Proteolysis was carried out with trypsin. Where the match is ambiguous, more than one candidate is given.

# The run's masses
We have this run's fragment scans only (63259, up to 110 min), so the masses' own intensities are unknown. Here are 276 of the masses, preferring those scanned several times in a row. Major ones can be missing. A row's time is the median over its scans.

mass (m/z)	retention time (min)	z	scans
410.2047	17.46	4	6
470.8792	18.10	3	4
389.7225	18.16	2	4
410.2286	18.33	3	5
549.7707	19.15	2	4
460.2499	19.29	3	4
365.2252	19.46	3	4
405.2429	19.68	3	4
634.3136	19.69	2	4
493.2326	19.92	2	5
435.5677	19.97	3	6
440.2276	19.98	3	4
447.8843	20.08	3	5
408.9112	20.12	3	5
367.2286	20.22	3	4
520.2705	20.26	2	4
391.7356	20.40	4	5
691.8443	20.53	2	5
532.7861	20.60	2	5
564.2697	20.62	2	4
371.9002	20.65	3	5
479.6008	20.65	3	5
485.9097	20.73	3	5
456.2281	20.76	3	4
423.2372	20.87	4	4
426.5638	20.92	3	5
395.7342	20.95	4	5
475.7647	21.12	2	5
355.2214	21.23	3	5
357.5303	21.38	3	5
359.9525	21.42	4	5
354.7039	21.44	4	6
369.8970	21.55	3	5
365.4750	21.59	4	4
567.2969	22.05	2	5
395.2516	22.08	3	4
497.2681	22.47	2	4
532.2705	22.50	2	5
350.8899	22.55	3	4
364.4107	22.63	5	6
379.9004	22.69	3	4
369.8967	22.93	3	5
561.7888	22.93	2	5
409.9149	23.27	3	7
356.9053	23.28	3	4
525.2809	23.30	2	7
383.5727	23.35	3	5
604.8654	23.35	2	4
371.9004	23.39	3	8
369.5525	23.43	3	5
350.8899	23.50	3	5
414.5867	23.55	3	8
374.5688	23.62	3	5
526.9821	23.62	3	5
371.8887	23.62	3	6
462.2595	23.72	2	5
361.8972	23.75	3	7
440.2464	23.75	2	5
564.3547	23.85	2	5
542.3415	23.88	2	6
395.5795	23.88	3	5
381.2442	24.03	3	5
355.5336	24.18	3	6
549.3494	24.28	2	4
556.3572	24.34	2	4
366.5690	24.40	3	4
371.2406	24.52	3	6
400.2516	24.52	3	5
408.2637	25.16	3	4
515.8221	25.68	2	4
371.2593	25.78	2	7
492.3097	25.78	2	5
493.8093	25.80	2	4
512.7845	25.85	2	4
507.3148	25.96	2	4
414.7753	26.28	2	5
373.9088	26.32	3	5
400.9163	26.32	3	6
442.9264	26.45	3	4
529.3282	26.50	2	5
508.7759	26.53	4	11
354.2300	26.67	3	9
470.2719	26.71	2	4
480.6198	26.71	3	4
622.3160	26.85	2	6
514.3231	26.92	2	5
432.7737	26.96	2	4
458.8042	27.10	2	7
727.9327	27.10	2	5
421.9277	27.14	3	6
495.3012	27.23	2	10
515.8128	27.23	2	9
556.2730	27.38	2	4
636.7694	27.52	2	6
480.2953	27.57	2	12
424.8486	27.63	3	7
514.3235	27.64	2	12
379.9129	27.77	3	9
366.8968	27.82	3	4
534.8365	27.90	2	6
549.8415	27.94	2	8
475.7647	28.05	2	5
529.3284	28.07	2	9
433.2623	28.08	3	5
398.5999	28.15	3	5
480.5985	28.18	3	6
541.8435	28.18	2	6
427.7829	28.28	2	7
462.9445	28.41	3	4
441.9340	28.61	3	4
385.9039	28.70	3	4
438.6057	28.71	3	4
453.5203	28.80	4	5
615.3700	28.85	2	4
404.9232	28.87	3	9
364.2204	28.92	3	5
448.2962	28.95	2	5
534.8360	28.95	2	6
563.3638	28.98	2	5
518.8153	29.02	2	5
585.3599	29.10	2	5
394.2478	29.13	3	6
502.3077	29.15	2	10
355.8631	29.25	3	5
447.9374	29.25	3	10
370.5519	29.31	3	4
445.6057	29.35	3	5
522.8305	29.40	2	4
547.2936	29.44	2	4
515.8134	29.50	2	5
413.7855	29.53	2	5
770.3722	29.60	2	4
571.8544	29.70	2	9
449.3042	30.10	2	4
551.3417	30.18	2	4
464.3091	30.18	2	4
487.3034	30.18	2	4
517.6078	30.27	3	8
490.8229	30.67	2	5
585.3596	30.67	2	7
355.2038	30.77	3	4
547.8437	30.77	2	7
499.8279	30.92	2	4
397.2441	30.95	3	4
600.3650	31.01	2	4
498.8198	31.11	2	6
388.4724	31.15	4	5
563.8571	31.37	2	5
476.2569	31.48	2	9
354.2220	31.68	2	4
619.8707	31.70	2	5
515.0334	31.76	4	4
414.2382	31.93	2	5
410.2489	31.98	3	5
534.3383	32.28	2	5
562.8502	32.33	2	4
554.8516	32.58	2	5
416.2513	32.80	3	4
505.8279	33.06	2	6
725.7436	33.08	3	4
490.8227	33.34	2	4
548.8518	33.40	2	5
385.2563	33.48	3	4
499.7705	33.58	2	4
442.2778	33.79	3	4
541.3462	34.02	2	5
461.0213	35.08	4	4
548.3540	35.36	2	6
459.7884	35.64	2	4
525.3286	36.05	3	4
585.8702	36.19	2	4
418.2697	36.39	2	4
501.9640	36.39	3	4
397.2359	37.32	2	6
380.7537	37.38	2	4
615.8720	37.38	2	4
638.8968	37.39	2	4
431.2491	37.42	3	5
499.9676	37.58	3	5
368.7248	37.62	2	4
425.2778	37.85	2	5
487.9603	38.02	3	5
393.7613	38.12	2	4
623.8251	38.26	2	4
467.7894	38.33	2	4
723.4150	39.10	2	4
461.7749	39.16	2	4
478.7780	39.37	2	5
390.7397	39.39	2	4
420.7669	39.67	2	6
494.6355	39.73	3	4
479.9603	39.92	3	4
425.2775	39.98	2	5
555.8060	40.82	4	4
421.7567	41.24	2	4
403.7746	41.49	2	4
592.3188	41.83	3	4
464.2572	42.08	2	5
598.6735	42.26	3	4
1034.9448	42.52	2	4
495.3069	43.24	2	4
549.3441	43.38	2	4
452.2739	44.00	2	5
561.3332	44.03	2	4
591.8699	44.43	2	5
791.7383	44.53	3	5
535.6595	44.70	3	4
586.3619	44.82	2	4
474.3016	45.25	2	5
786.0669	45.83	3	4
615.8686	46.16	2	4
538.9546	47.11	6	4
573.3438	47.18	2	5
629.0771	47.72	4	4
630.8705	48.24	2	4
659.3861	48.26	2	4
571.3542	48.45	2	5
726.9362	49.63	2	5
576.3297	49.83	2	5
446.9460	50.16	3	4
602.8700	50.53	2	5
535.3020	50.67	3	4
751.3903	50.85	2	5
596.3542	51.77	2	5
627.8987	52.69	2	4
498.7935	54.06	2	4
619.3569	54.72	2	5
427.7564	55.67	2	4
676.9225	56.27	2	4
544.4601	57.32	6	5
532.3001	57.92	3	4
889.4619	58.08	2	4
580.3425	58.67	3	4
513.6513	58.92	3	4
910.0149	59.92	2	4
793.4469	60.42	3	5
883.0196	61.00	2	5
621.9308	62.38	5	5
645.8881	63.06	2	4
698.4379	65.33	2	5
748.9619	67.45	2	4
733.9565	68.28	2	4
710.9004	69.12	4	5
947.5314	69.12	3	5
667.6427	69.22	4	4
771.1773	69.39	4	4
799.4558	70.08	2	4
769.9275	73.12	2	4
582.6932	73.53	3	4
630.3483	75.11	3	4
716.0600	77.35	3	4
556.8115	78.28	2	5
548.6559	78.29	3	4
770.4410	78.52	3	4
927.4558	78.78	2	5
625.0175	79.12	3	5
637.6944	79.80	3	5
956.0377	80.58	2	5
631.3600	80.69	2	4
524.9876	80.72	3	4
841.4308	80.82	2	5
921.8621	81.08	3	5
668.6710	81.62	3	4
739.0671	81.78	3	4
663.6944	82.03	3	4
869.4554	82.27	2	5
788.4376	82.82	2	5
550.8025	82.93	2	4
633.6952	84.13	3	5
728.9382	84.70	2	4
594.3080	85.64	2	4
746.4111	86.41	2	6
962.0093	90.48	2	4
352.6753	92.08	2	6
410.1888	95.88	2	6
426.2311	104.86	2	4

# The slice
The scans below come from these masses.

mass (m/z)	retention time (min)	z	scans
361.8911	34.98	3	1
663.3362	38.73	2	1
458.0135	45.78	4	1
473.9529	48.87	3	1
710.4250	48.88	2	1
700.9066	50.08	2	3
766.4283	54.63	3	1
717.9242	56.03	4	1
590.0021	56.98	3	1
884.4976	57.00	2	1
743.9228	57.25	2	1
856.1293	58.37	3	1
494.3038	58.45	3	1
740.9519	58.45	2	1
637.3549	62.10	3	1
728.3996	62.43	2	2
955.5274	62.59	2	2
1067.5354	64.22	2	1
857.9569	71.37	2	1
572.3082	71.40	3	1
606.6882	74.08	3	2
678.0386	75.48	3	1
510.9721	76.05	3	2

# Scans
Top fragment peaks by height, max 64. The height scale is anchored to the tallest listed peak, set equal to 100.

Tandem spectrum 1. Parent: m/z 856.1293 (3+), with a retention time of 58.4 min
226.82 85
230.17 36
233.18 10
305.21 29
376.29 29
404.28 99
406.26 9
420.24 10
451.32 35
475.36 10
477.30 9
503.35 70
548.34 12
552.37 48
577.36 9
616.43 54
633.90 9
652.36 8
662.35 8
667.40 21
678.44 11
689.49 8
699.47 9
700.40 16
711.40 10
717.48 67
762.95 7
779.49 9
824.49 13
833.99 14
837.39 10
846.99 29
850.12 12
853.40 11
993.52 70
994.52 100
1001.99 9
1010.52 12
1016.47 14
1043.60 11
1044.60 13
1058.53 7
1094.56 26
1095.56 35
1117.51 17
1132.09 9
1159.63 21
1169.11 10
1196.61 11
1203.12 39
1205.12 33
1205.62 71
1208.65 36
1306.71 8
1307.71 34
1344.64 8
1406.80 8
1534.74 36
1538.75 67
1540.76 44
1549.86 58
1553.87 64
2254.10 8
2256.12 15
Ranking:
1. [TMTpro]-TAAYIGNGDRAETYTGGLK[TMTpro] (prob. 0.90)
Fragment matches: y1 451.32; y4 678.44; y5 779.49; y7 1043.60; y10 2+ 700.40; b1 406.26; b2 477.30; b3 548.34; b4 711.40; b5 824.49; b10 2+ 662.35; b17 2+ 1001.99; b18 2+ 1058.53; precursor-H2O 3+ 850.12; intact tag 305.21; y7 isotope 1044.60

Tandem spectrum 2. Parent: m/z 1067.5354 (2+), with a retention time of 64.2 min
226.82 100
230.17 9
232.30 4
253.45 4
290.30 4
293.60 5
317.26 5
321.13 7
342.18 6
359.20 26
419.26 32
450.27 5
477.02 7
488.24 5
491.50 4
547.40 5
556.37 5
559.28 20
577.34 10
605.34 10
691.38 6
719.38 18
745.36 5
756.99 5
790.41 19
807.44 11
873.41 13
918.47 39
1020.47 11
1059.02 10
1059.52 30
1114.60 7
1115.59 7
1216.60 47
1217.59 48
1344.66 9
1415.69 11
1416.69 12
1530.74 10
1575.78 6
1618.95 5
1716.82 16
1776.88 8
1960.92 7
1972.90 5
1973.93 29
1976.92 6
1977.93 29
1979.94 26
Ranking:
1. [TMTpro]-NWNAQPVFGGAEAEPSR (prob. 0.99)
Fragment matches: y3 359.20; y4 488.24; y5 559.28; y9 873.41; y10 1020.47; y12 1216.60; y13 1344.66; y14 1415.69; b1 419.26; b2 605.34; b3 719.38; b4 790.41; b5 918.47; b7 1114.60; b12 1575.78; y3-NH3 342.18; a2 577.34; a3 691.38; precursor-NH3 2+ 1059.02; y12 isotope 1217.59; y14 isotope 1416.69

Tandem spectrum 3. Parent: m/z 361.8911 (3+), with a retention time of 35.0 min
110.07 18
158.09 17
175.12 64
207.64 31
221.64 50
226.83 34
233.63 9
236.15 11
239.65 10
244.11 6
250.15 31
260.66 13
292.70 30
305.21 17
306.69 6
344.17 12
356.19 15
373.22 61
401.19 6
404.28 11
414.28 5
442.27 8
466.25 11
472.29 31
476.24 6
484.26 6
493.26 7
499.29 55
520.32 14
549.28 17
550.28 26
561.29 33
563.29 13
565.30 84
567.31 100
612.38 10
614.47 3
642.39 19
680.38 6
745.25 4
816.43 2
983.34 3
Ranking:
1. [TMTpro]-HGIVPTR (prob. 0.95)
Fragment matches: y1 175.12; y3 373.22; y4 472.29; y6 642.39; b1 442.27; b1 2+ 221.64; b2 499.29; b2 2+ 250.15; b3 612.38; b3 2+ 306.69; y1-NH3 158.09; y3-NH3 356.19; a1 414.28; immonium H 110.07; intact tag 305.21

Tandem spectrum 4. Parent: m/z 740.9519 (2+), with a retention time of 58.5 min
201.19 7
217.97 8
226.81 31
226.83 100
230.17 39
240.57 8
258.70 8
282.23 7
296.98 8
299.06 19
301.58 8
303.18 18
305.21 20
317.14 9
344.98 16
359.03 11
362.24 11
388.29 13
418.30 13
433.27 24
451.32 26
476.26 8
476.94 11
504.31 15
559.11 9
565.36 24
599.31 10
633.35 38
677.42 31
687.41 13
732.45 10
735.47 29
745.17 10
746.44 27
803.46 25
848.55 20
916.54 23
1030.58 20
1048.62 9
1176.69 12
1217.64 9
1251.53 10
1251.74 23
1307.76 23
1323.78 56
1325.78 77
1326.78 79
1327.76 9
Ranking:
1. [TMTpro]-GAAELGLNK[TMTpro] (prob. 0.99)
Fragment matches: y1 451.32; y2 565.36; y4 735.47; y5 848.55; y7 1048.62; b1 362.24; b2 433.27; b3 504.31; b4 633.35; b5 746.44; b6 803.46; b7 916.54; b8 1030.58; precursor-NH3 2+ 732.45; intact tag 305.21

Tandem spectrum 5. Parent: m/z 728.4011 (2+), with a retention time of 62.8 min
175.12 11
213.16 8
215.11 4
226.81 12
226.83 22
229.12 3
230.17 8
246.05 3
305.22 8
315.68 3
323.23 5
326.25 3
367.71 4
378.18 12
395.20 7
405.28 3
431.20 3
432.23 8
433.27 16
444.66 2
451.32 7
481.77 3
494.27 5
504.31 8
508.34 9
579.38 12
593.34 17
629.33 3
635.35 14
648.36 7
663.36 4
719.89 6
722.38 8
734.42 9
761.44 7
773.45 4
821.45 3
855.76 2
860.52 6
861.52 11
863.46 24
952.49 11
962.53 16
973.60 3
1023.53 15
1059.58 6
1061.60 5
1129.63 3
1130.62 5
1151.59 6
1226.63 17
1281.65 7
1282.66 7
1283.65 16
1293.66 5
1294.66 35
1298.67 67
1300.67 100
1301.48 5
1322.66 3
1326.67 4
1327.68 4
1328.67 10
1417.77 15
Ranking:
1. [TMTpro]-QAMVEVVYGR (prob. 0.99)
Fragment matches: y1 175.12; y3 395.20; y4 494.27; y5 593.34; y6 722.38; y7 821.45; y8 952.49; y9 1023.53; b1 433.27; b2 504.31; b3 635.35; b4 734.42; b5 863.46; b6 962.53; b7 1061.60; y2-NH3 215.11; y3-NH3 378.18; a1 405.28; precursor-NH3 2+ 719.89; internal AMVE 431.20; intact tag 305.22

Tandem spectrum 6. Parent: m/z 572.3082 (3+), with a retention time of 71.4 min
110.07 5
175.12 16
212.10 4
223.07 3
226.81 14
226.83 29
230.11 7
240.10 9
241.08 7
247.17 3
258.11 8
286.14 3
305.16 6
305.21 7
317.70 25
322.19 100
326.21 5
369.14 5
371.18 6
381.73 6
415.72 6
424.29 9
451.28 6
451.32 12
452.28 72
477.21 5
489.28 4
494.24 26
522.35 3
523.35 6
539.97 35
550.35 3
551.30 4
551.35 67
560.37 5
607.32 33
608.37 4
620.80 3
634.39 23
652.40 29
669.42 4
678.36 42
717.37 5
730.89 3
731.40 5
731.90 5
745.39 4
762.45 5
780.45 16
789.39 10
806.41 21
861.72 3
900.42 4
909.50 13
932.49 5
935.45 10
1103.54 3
Ranking:
1. [TMTpro]-FVTQEQALGDFR (prob. 0.99)
Fragment matches: y1 175.12; y2 322.19; y4 494.24; y5 607.32; y6 678.36; y7 806.41; y8 935.45; b1 452.28; b2 551.35; b3 652.40; b4 780.45; b5 909.50; y2-NH3 305.16; y4-NH3 477.21; y7-NH3 789.39; b3-H2O 634.39; b4-H2O 762.45; a1 424.29; a2 523.35; internal TQ-H2O 212.10; internal TQ 230.11; internal QE-H2O 240.10; internal QE 258.11; internal LGD 286.14; intact tag 305.21

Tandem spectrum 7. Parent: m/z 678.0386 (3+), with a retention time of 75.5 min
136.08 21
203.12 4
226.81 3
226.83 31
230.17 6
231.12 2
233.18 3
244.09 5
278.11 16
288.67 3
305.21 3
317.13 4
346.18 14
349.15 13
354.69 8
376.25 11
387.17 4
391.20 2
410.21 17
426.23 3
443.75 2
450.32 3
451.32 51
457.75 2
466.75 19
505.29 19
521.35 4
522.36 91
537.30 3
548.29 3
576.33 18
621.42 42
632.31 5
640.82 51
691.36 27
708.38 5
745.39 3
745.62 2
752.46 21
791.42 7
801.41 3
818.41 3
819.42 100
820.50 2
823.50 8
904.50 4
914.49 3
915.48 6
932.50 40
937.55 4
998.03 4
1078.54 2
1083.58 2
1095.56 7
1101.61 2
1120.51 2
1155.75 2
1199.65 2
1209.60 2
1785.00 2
Ranking:
1. [TMTpro]-AEADQIYNAMVAK[TMTpro] (prob. 0.99)
Fragment matches: y1 451.32; y2 522.36; y3 621.42; y4 752.46; y5 823.50; y6 937.55; b1 376.25; b2 505.29; b3 576.33; b4 691.36; b5 819.42; b6 932.50; b7 1095.56; b8 1209.60; y7-NH3 1083.58; b5-H2O 801.41; b6-H2O 914.49; b6-NH3 915.48; b7-NH3 1078.54; a5 791.42; a6 904.50; internal MV-CO 203.12; internal MV 231.12; internal DQ 244.09; internal YN 278.11; internal NAM 317.13; internal YNA 349.15; internal IYN 391.20; immonium Y 136.08; intact tag 305.21

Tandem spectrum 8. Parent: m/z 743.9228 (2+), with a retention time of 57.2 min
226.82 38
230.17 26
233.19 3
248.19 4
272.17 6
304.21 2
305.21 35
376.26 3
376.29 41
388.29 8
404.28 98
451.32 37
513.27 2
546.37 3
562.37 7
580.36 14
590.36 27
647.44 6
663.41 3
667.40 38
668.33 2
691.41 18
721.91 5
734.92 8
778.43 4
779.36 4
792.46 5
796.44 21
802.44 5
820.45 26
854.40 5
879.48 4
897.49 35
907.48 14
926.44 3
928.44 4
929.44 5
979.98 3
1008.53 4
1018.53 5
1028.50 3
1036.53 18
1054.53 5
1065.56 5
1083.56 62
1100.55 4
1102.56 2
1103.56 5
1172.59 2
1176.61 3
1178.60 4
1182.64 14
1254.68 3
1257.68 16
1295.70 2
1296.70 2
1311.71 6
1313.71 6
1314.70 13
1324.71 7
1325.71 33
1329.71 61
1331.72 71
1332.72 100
Ranking:
1. [TMTpro]-VWTESEK[TMTpro] (prob. 0.99)
Fragment matches: y1 451.32; y2 580.36; y3 667.40; y4 796.44; y5 897.49; y6 1083.56; b1 404.28; b2 590.36; b3 691.41; b4 820.45; b5 907.48; b6 1036.53; y4-H2O 778.43; y5-H2O 879.48; y6-H2O 1065.56; b4-H2O 802.44; a1 376.29; a2 562.37; a3 663.41; a4 792.46; a6 1008.53; precursor-H2O 2+ 734.92; intact tag 305.21

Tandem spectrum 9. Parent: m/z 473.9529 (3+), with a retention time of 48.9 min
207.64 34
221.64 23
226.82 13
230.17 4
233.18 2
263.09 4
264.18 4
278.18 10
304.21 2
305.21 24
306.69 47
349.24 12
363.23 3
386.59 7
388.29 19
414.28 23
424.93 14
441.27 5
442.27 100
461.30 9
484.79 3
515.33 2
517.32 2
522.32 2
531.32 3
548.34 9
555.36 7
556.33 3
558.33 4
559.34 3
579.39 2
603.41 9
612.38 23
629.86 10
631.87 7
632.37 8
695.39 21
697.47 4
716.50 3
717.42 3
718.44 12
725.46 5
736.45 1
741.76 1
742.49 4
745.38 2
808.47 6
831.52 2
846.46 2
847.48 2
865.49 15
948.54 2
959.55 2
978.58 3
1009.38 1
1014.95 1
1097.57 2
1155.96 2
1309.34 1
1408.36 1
Ranking:
1. [TMTpro]-HLGLK[TMTpro]DE (prob. 0.99)
Fragment matches: y2 263.09; y3 695.39; y4 808.47; y5 865.49; y6 978.58; b1 442.27; b1 2+ 221.64; b2 555.36; b2 2+ 278.18; b3 612.38; b3 2+ 306.69; b4 725.46; b4 2+ 363.23; b5 2+ 579.39; y5-H2O 847.48; a1 414.28; a4 697.47; internal K[TMTpro]D 548.34; internal GLK[TMTpro] 603.41; internal LGLK[TMTpro] 716.50; internal GLK[TMTpro]D 718.44; intact tag 305.21

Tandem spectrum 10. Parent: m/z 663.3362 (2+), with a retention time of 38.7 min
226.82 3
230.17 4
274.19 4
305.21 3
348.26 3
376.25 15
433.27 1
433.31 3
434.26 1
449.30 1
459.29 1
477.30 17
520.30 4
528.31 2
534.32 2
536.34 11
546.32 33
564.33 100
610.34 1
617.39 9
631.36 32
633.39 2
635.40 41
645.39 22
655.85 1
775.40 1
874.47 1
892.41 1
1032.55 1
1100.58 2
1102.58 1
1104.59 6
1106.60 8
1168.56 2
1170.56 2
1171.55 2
Ranking:
1. [TMTpro]-EPENYDVR (prob. 0.85)
Fragment matches: y2 274.19; y7 892.41; b1 434.26; intact tag 305.21

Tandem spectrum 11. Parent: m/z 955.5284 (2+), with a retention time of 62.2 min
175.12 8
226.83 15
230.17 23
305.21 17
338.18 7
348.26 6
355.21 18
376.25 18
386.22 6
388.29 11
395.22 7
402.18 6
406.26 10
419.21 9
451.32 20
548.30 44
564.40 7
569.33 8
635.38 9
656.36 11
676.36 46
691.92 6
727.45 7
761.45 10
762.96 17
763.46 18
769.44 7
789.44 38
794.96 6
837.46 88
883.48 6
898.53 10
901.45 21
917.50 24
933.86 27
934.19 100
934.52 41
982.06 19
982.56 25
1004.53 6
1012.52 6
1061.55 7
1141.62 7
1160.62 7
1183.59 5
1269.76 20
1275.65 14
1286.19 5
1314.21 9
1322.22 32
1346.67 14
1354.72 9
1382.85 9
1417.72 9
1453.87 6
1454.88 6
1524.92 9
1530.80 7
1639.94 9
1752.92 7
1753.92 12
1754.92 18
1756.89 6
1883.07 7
Ranking:
1. [TMTpro]-TYSINEGNYIK[TMTpro] (prob. 0.90)
Fragment matches: y1 451.32; y2 564.40; y5 898.53; y7 1141.62; b1 406.26; b2 569.33; b3 656.36; b4 769.44; b5 883.48; b6 1012.52; b8 1183.59; intact tag 305.21
Looks chimeric with: [TMTpro]-AGDQIQSGVDAAIK[TMTpro]PGNTLPM[Oxidation]R, charge 3, m/z 955.19; its peaks: y1 175.12; y3 419.21; b3 548.30; b4 676.36; b5 789.44; y8 901.45; b6 917.50; b7 1004.53; b8 1061.55; b9 1160.62; b10 1275.65; b12 1417.72; b13 1530.80

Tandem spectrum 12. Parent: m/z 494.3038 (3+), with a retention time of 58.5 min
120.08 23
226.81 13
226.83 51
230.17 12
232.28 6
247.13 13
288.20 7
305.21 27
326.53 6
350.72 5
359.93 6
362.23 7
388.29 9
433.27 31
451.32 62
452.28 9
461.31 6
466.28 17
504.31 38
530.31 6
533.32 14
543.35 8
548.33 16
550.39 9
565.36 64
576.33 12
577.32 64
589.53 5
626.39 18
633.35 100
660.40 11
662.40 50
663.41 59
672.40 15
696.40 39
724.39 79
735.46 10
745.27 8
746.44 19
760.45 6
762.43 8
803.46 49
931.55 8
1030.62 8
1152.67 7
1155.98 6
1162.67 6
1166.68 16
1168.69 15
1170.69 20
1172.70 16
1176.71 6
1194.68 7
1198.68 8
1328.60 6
Same neutral mass as scan 4, at another charge and at about the same time. The peaks in common include that scan's b2, b3, b4, b5, b6, y1, y2 and y4.
Ranking:
1. [TMTpro]-GAAELGLNK[TMTpro] (prob. 0.99)
Fragment matches: y1 451.32; y2 565.36; y4 735.46; b1 362.23; b2 433.27; b3 504.31; b4 633.35; b5 746.44; b6 803.46; y2-NH3 548.33; y7-H2O 1030.62; intact tag 305.21

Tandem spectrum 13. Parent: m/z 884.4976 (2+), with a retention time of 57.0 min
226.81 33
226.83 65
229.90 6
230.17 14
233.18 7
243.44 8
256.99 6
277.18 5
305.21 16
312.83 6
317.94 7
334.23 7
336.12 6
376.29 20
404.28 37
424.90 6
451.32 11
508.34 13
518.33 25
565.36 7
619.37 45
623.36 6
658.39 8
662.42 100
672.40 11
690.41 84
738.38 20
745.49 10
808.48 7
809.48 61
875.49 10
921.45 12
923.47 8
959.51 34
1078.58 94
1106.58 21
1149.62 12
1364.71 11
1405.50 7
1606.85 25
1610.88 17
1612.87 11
Ranking:
1. [TMTpro]-VNTAPGDFPGGK[TMTpro] (prob. 0.99)
Fragment matches: y1 451.32; y2 508.34; y3 565.36; y4 662.42; y5 809.48; y8 1078.58; y9 1149.62; y11 1364.71; b1 404.28; b2 518.33; b3 619.37; b4 690.41; b7 959.51; b8 1106.58; b4-H2O 672.40; a1 376.29; precursor-H2O 2+ 875.49; intact tag 305.21

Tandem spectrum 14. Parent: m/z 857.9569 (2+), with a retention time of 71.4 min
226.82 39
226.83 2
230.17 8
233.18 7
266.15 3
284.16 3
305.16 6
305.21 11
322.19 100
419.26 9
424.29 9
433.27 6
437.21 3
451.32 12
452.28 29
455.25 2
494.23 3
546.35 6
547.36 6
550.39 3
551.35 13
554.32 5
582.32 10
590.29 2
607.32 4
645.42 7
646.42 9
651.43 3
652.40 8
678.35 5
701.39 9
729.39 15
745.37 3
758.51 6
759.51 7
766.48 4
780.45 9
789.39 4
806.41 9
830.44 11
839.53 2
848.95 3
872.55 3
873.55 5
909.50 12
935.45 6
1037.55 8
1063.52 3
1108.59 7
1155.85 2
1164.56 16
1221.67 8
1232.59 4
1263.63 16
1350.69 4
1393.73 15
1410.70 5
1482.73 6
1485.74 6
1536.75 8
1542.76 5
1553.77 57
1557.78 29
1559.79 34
Same neutral mass as scan 6, in a different charge state and at about the same time. The peaks in common include that scan's b4, b5, y2, y4, y5, y6, y7 and y8.
Ranking:
1. [TMTpro]-FVTQEQALGDFR (prob. 0.99)
Fragment matches: y2 322.19; y3 437.21; y4 494.23; y5 607.32; y6 678.35; y7 806.41; y8 935.45; y9 1063.52; y10 1164.56; y11 1263.63; b1 452.28; b2 551.35; b3 652.40; b4 780.45; b5 909.50; b6 1037.55; b7 1108.59; b8 1221.67; b10 1393.73; y2-NH3 305.16; y5-NH3 590.29; y7-NH3 789.39; a1 424.29; precursor-H2O 2+ 848.95; intact tag 305.21

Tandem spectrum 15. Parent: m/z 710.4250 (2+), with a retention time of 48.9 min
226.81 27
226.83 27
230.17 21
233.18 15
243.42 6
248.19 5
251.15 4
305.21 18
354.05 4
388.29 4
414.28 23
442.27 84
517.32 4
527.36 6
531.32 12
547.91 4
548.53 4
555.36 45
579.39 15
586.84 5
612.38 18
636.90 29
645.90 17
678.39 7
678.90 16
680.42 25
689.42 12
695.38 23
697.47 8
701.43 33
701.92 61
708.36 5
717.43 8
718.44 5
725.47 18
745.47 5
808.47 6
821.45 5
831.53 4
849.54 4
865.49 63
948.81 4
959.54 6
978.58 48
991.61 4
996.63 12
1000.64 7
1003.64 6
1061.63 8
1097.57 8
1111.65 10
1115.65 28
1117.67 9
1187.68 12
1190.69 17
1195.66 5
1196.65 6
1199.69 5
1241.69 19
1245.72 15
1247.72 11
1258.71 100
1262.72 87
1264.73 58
The same neutral mass as scan 9, at another charge and at about the same time. The peaks in common include scan 9's b2, b3, b4, b5 2+, y3, y4, y5 and y6.
Ranking:
1. [TMTpro]-HLGLK[TMTpro]DE (prob. 0.98)
Fragment matches: y3 695.38; y4 808.47; y5 865.49; y6 978.58; b1 442.27; b2 555.36; b3 612.38; b4 725.47; b5 2+ 579.39; b6 2+ 636.90; a1 414.28; a2 527.36; a4 697.47; precursor-H2O 2+ 701.43; internal GLK[TMTpro]D 718.44; intact tag 305.21

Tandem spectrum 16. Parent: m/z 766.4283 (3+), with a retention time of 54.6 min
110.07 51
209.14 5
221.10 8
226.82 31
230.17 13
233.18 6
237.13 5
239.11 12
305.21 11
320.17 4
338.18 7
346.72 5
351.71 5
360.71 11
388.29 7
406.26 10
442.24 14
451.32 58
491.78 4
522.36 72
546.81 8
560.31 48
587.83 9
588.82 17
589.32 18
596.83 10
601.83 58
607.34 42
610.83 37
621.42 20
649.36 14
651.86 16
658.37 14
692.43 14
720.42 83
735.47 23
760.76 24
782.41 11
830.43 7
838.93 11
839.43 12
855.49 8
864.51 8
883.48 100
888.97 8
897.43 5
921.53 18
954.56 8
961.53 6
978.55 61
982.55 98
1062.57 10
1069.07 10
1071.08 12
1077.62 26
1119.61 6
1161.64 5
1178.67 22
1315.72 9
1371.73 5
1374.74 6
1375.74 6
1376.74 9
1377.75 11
Ranking:
1. [TMTpro]-TNSIYVHTVGGENVAK[TMTpro] (prob. 0.99)
Fragment matches: y1 451.32; y2 522.36; y3 621.42; y4 735.47; y5 864.51; y6 921.53; y7 978.55; y8 1077.62; y9 1178.67; y10 1315.72; y10 2+ 658.37; b1 406.26; b3 607.34; b4 720.42; b5 883.48; b6 982.55; b7 1119.61; b7 2+ 560.31; b8 2+ 610.83; b10 1376.74; b13 2+ 838.93; y7-NH3 961.53; y9-NH3 1161.64; y10-H2O 2+ 649.36; b3-H2O 589.32; b8-H2O 2+ 601.83; a4 692.43; a5 855.49; a6 954.56; precursor-NH3 3+ 760.76; internal VH-CO 209.14; internal HT-H2O 221.10; internal VH 237.13; internal HT 239.11; internal VHT-H2O 320.17; internal VHT 338.18; immonium H 110.07; intact tag 305.21; b13 2+ isotope 839.43; b10 isotope 1377.75

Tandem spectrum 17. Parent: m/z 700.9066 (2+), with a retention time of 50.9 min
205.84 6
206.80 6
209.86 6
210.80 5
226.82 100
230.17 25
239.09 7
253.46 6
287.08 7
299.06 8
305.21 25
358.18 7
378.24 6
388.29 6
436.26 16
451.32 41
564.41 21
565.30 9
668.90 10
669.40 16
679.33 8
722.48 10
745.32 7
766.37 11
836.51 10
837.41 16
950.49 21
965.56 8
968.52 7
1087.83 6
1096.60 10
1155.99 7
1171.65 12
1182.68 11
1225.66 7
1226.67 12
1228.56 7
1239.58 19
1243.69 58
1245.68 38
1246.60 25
Ranking:
1. [TMTpro]-MQ[Deamidated]NSALK[TMTpro] (prob. 0.99)
Fragment matches: y1 451.32; y2 564.41; y4 722.48; y5 836.51; y6 965.56; b1 436.26; b2 565.30; b3 679.33; b4 766.37; b5 837.41; b6 950.49; intact tag 305.21

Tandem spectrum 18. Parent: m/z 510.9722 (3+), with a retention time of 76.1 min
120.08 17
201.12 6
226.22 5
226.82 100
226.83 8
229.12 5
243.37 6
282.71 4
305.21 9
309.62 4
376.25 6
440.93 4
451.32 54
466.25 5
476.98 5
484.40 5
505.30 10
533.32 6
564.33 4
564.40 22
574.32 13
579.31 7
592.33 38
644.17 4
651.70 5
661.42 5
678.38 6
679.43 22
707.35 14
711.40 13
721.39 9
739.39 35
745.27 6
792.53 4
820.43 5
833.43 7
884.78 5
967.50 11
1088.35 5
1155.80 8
Ranking:
1. [TMTpro]-AESFIDLK[TMTpro] (prob. 0.99)
Fragment matches: y1 451.32; y2 564.40; y2 2+ 282.71; y3 679.43; b1 376.25; b2 505.30; b3 592.33; b4 739.39; b6 967.50; y3-H2O 661.42; b3-H2O 574.32; b4-H2O 721.39; a3 564.33; a4 711.40; internal ID-CO 201.12; internal ID 229.12; immonium F 120.08; intact tag 305.21

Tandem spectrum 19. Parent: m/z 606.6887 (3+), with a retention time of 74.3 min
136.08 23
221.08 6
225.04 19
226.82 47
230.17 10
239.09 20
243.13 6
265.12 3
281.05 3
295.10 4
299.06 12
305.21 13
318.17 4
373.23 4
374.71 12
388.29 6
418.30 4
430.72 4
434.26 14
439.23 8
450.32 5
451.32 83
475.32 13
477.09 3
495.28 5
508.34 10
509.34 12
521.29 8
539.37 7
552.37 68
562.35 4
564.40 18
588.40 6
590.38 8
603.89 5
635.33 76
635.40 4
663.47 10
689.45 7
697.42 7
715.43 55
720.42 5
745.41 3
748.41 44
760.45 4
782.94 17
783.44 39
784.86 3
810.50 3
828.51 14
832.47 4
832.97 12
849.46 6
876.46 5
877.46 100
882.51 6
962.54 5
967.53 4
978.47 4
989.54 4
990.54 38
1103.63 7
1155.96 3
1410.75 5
Ranking:
1. [TMTpro]-ESNLELLYTK[TMTpro] (prob. 0.99)
Fragment matches: y1 451.32; y2 552.37; y3 715.43; y4 828.51; b1 434.26; b2 521.29; b3 635.33; b4 748.41; b5 877.46; b6 990.54; b7 1103.63; y3-H2O 697.42; y4-H2O 810.50; a4 720.42; a5 849.46; internal LE 243.13; internal YT 265.12; immonium Y 136.08; intact tag 305.21

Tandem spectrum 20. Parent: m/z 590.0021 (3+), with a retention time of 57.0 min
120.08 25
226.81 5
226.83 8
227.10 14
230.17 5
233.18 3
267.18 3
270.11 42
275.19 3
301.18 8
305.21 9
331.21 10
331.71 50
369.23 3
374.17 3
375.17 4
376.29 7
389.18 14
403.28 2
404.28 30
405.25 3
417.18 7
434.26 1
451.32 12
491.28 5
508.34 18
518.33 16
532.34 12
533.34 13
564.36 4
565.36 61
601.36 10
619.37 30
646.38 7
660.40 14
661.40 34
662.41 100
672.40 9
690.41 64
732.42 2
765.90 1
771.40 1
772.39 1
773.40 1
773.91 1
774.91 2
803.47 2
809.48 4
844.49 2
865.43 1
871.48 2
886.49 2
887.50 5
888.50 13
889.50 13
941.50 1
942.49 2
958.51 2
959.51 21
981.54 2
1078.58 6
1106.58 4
Same neutral mass as scan 13, at another charge and at about the same time. The peaks in common include scan 13's b7, b8, y1, y2, y3, y4, y5 and y8.
Ranking:
1. [TMTpro]-VNTAPGDFPGGK[TMTpro] (prob. 0.99)
Fragment matches: y1 451.32; y2 508.34; y3 565.36; y4 662.41; y4 2+ 331.71; y5 809.48; y5 2+ 405.25; y7 981.54; y8 1078.58; b1 404.28; b2 518.33; b3 619.37; b4 690.41; b6 844.49; b7 959.51; b8 1106.58; b3-H2O 601.36; b4-H2O 672.40; b7-H2O 941.50; b7-NH3 942.49; a1 376.29; internal PGD 270.11; internal PGDF 417.18; immonium F 120.08; intact tag 305.21

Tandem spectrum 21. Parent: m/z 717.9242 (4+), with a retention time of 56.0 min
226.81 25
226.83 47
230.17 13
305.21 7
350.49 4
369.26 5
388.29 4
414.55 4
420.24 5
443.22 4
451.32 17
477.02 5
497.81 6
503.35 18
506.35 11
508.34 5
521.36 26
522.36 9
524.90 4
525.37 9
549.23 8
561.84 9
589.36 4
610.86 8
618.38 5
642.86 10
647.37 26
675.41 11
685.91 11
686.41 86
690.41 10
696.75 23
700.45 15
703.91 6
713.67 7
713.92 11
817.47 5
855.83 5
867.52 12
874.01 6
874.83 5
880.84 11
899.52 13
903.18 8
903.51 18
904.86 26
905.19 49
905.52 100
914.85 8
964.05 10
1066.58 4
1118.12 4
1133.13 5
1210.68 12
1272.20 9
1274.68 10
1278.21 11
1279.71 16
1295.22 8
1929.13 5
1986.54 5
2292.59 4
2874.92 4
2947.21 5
Ranking:
1. [TMTpro]-K[TMTpro]QEQINLASGEREAAIAK[TMTpro] (prob. 0.90)
Fragment matches: y1 451.32; y2 522.36; y11 2+ 703.91; y13 2+ 817.47; y14 2+ 874.01; y17 2+ 1066.58; b1 2+ 369.26; b3 2+ 497.81; b4 2+ 561.84; b5 2+ 618.38; b6 2+ 675.41; precursor-NH3 4+ 713.67; intact tag 305.21; precursor-NH3 4+ isotope 713.92

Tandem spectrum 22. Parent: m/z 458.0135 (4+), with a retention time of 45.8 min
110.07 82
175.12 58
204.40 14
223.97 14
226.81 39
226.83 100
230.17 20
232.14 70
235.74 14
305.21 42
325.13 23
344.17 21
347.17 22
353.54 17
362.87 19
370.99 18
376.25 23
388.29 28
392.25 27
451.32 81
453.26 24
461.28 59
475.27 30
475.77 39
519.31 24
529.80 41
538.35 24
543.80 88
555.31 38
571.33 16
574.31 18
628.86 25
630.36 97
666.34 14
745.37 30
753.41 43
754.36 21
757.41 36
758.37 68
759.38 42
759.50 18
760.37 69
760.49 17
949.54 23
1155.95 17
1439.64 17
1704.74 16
Ranking:
1. [TMTpro]-RTGQTTHLGILDGR (prob. 0.90)
Fragment matches: y1 175.12; y2 232.14; y3 347.17; y6 630.36; b6 949.54; b6 2+ 475.27; b7 2+ 543.80; b7 3+ 362.87; b9 2+ 628.86; immonium H 110.07; intact tag 305.21

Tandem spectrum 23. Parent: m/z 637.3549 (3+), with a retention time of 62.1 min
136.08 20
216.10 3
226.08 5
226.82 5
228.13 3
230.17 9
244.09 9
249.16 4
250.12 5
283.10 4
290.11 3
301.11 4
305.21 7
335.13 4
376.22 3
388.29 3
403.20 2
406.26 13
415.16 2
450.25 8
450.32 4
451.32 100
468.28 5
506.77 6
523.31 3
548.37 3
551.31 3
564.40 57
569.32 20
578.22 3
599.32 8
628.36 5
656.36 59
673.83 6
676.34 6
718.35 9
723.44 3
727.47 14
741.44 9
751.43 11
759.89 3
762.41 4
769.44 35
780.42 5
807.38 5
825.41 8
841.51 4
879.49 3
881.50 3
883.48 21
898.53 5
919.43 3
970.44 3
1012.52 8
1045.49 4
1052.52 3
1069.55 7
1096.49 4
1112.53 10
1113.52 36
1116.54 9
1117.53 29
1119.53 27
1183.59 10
Same neutral mass as scan 11, in a different charge state and at about the same time. Recurring here: that scan's b3, b4, b5, b6, b8, y1, y2 and y5.
Ranking:
1. [TMTpro]-TYSINEGNYIK[TMTpro] (prob. 0.99)
Fragment matches: y1 451.32; y2 564.40; y3 727.47; y4 841.51; y5 898.53; b1 406.26; b2 569.32; b3 656.36; b4 769.44; b5 883.48; b6 1012.52; b7 1069.55; b8 1183.59; y5-NH3 881.50; b2-H2O 551.31; b4-H2O 751.43; b7-NH3 1052.52; a3 628.36; a4 741.44; internal NE-CO 216.10; internal NE-H2O 226.08; internal IN 228.13; internal NE 244.09; internal NEG-H2O 283.10; internal NEG 301.11; internal GNY 335.13; internal NEGN 415.16; immonium Y 136.08; intact tag 305.21
Looks chimeric with: [TMTpro]-YMPEFAGR, charge 2, m/z 637.83; its peaks: y4 450.25; b2 599.32; y6 676.34; y7 807.38; b4 825.41

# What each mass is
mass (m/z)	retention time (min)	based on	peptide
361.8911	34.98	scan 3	[TMTpro]-HGIVPTR
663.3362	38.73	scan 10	[TMTpro]-EPENYDVR
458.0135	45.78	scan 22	[TMTpro]-RTGQTTHLGILDGR
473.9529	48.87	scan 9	[TMTpro]-HLGLK[TMTpro]DE
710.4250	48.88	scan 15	[TMTpro]-HLGLK[TMTpro]DE
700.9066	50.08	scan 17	[TMTpro]-MQ[Deamidated]NSALK[TMTpro]
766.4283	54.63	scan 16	[TMTpro]-TNSIYVHTVGGENVAK[TMTpro]
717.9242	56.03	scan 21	[TMTpro]-K[TMTpro]QEQINLASGEREAAIAK[TMTpro]
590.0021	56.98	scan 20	[TMTpro]-VNTAPGDFPGGK[TMTpro]
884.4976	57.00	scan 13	[TMTpro]-VNTAPGDFPGGK[TMTpro]
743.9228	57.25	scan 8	[TMTpro]-VWTESEK[TMTpro]
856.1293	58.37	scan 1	[TMTpro]-TAAYIGNGDRAETYTGGLK[TMTpro]
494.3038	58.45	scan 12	[TMTpro]-GAAELGLNK[TMTpro]
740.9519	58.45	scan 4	[TMTpro]-GAAELGLNK[TMTpro]
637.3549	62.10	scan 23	[TMTpro]-TYSINEGNYIK[TMTpro]
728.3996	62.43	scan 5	[TMTpro]-QAMVEVVYGR
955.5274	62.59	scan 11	[TMTpro]-TYSINEGNYIK[TMTpro]
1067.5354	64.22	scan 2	[TMTpro]-NWNAQPVFGGAEAEPSR
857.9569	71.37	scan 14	[TMTpro]-FVTQEQALGDFR
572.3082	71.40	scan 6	[TMTpro]-FVTQEQALGDFR
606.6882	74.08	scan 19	[TMTpro]-ESNLELLYTK[TMTpro]
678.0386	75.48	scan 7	[TMTpro]-AEADQIYNAMVAK[TMTpro]
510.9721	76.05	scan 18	[TMTpro]-AESFIDLK[TMTpro]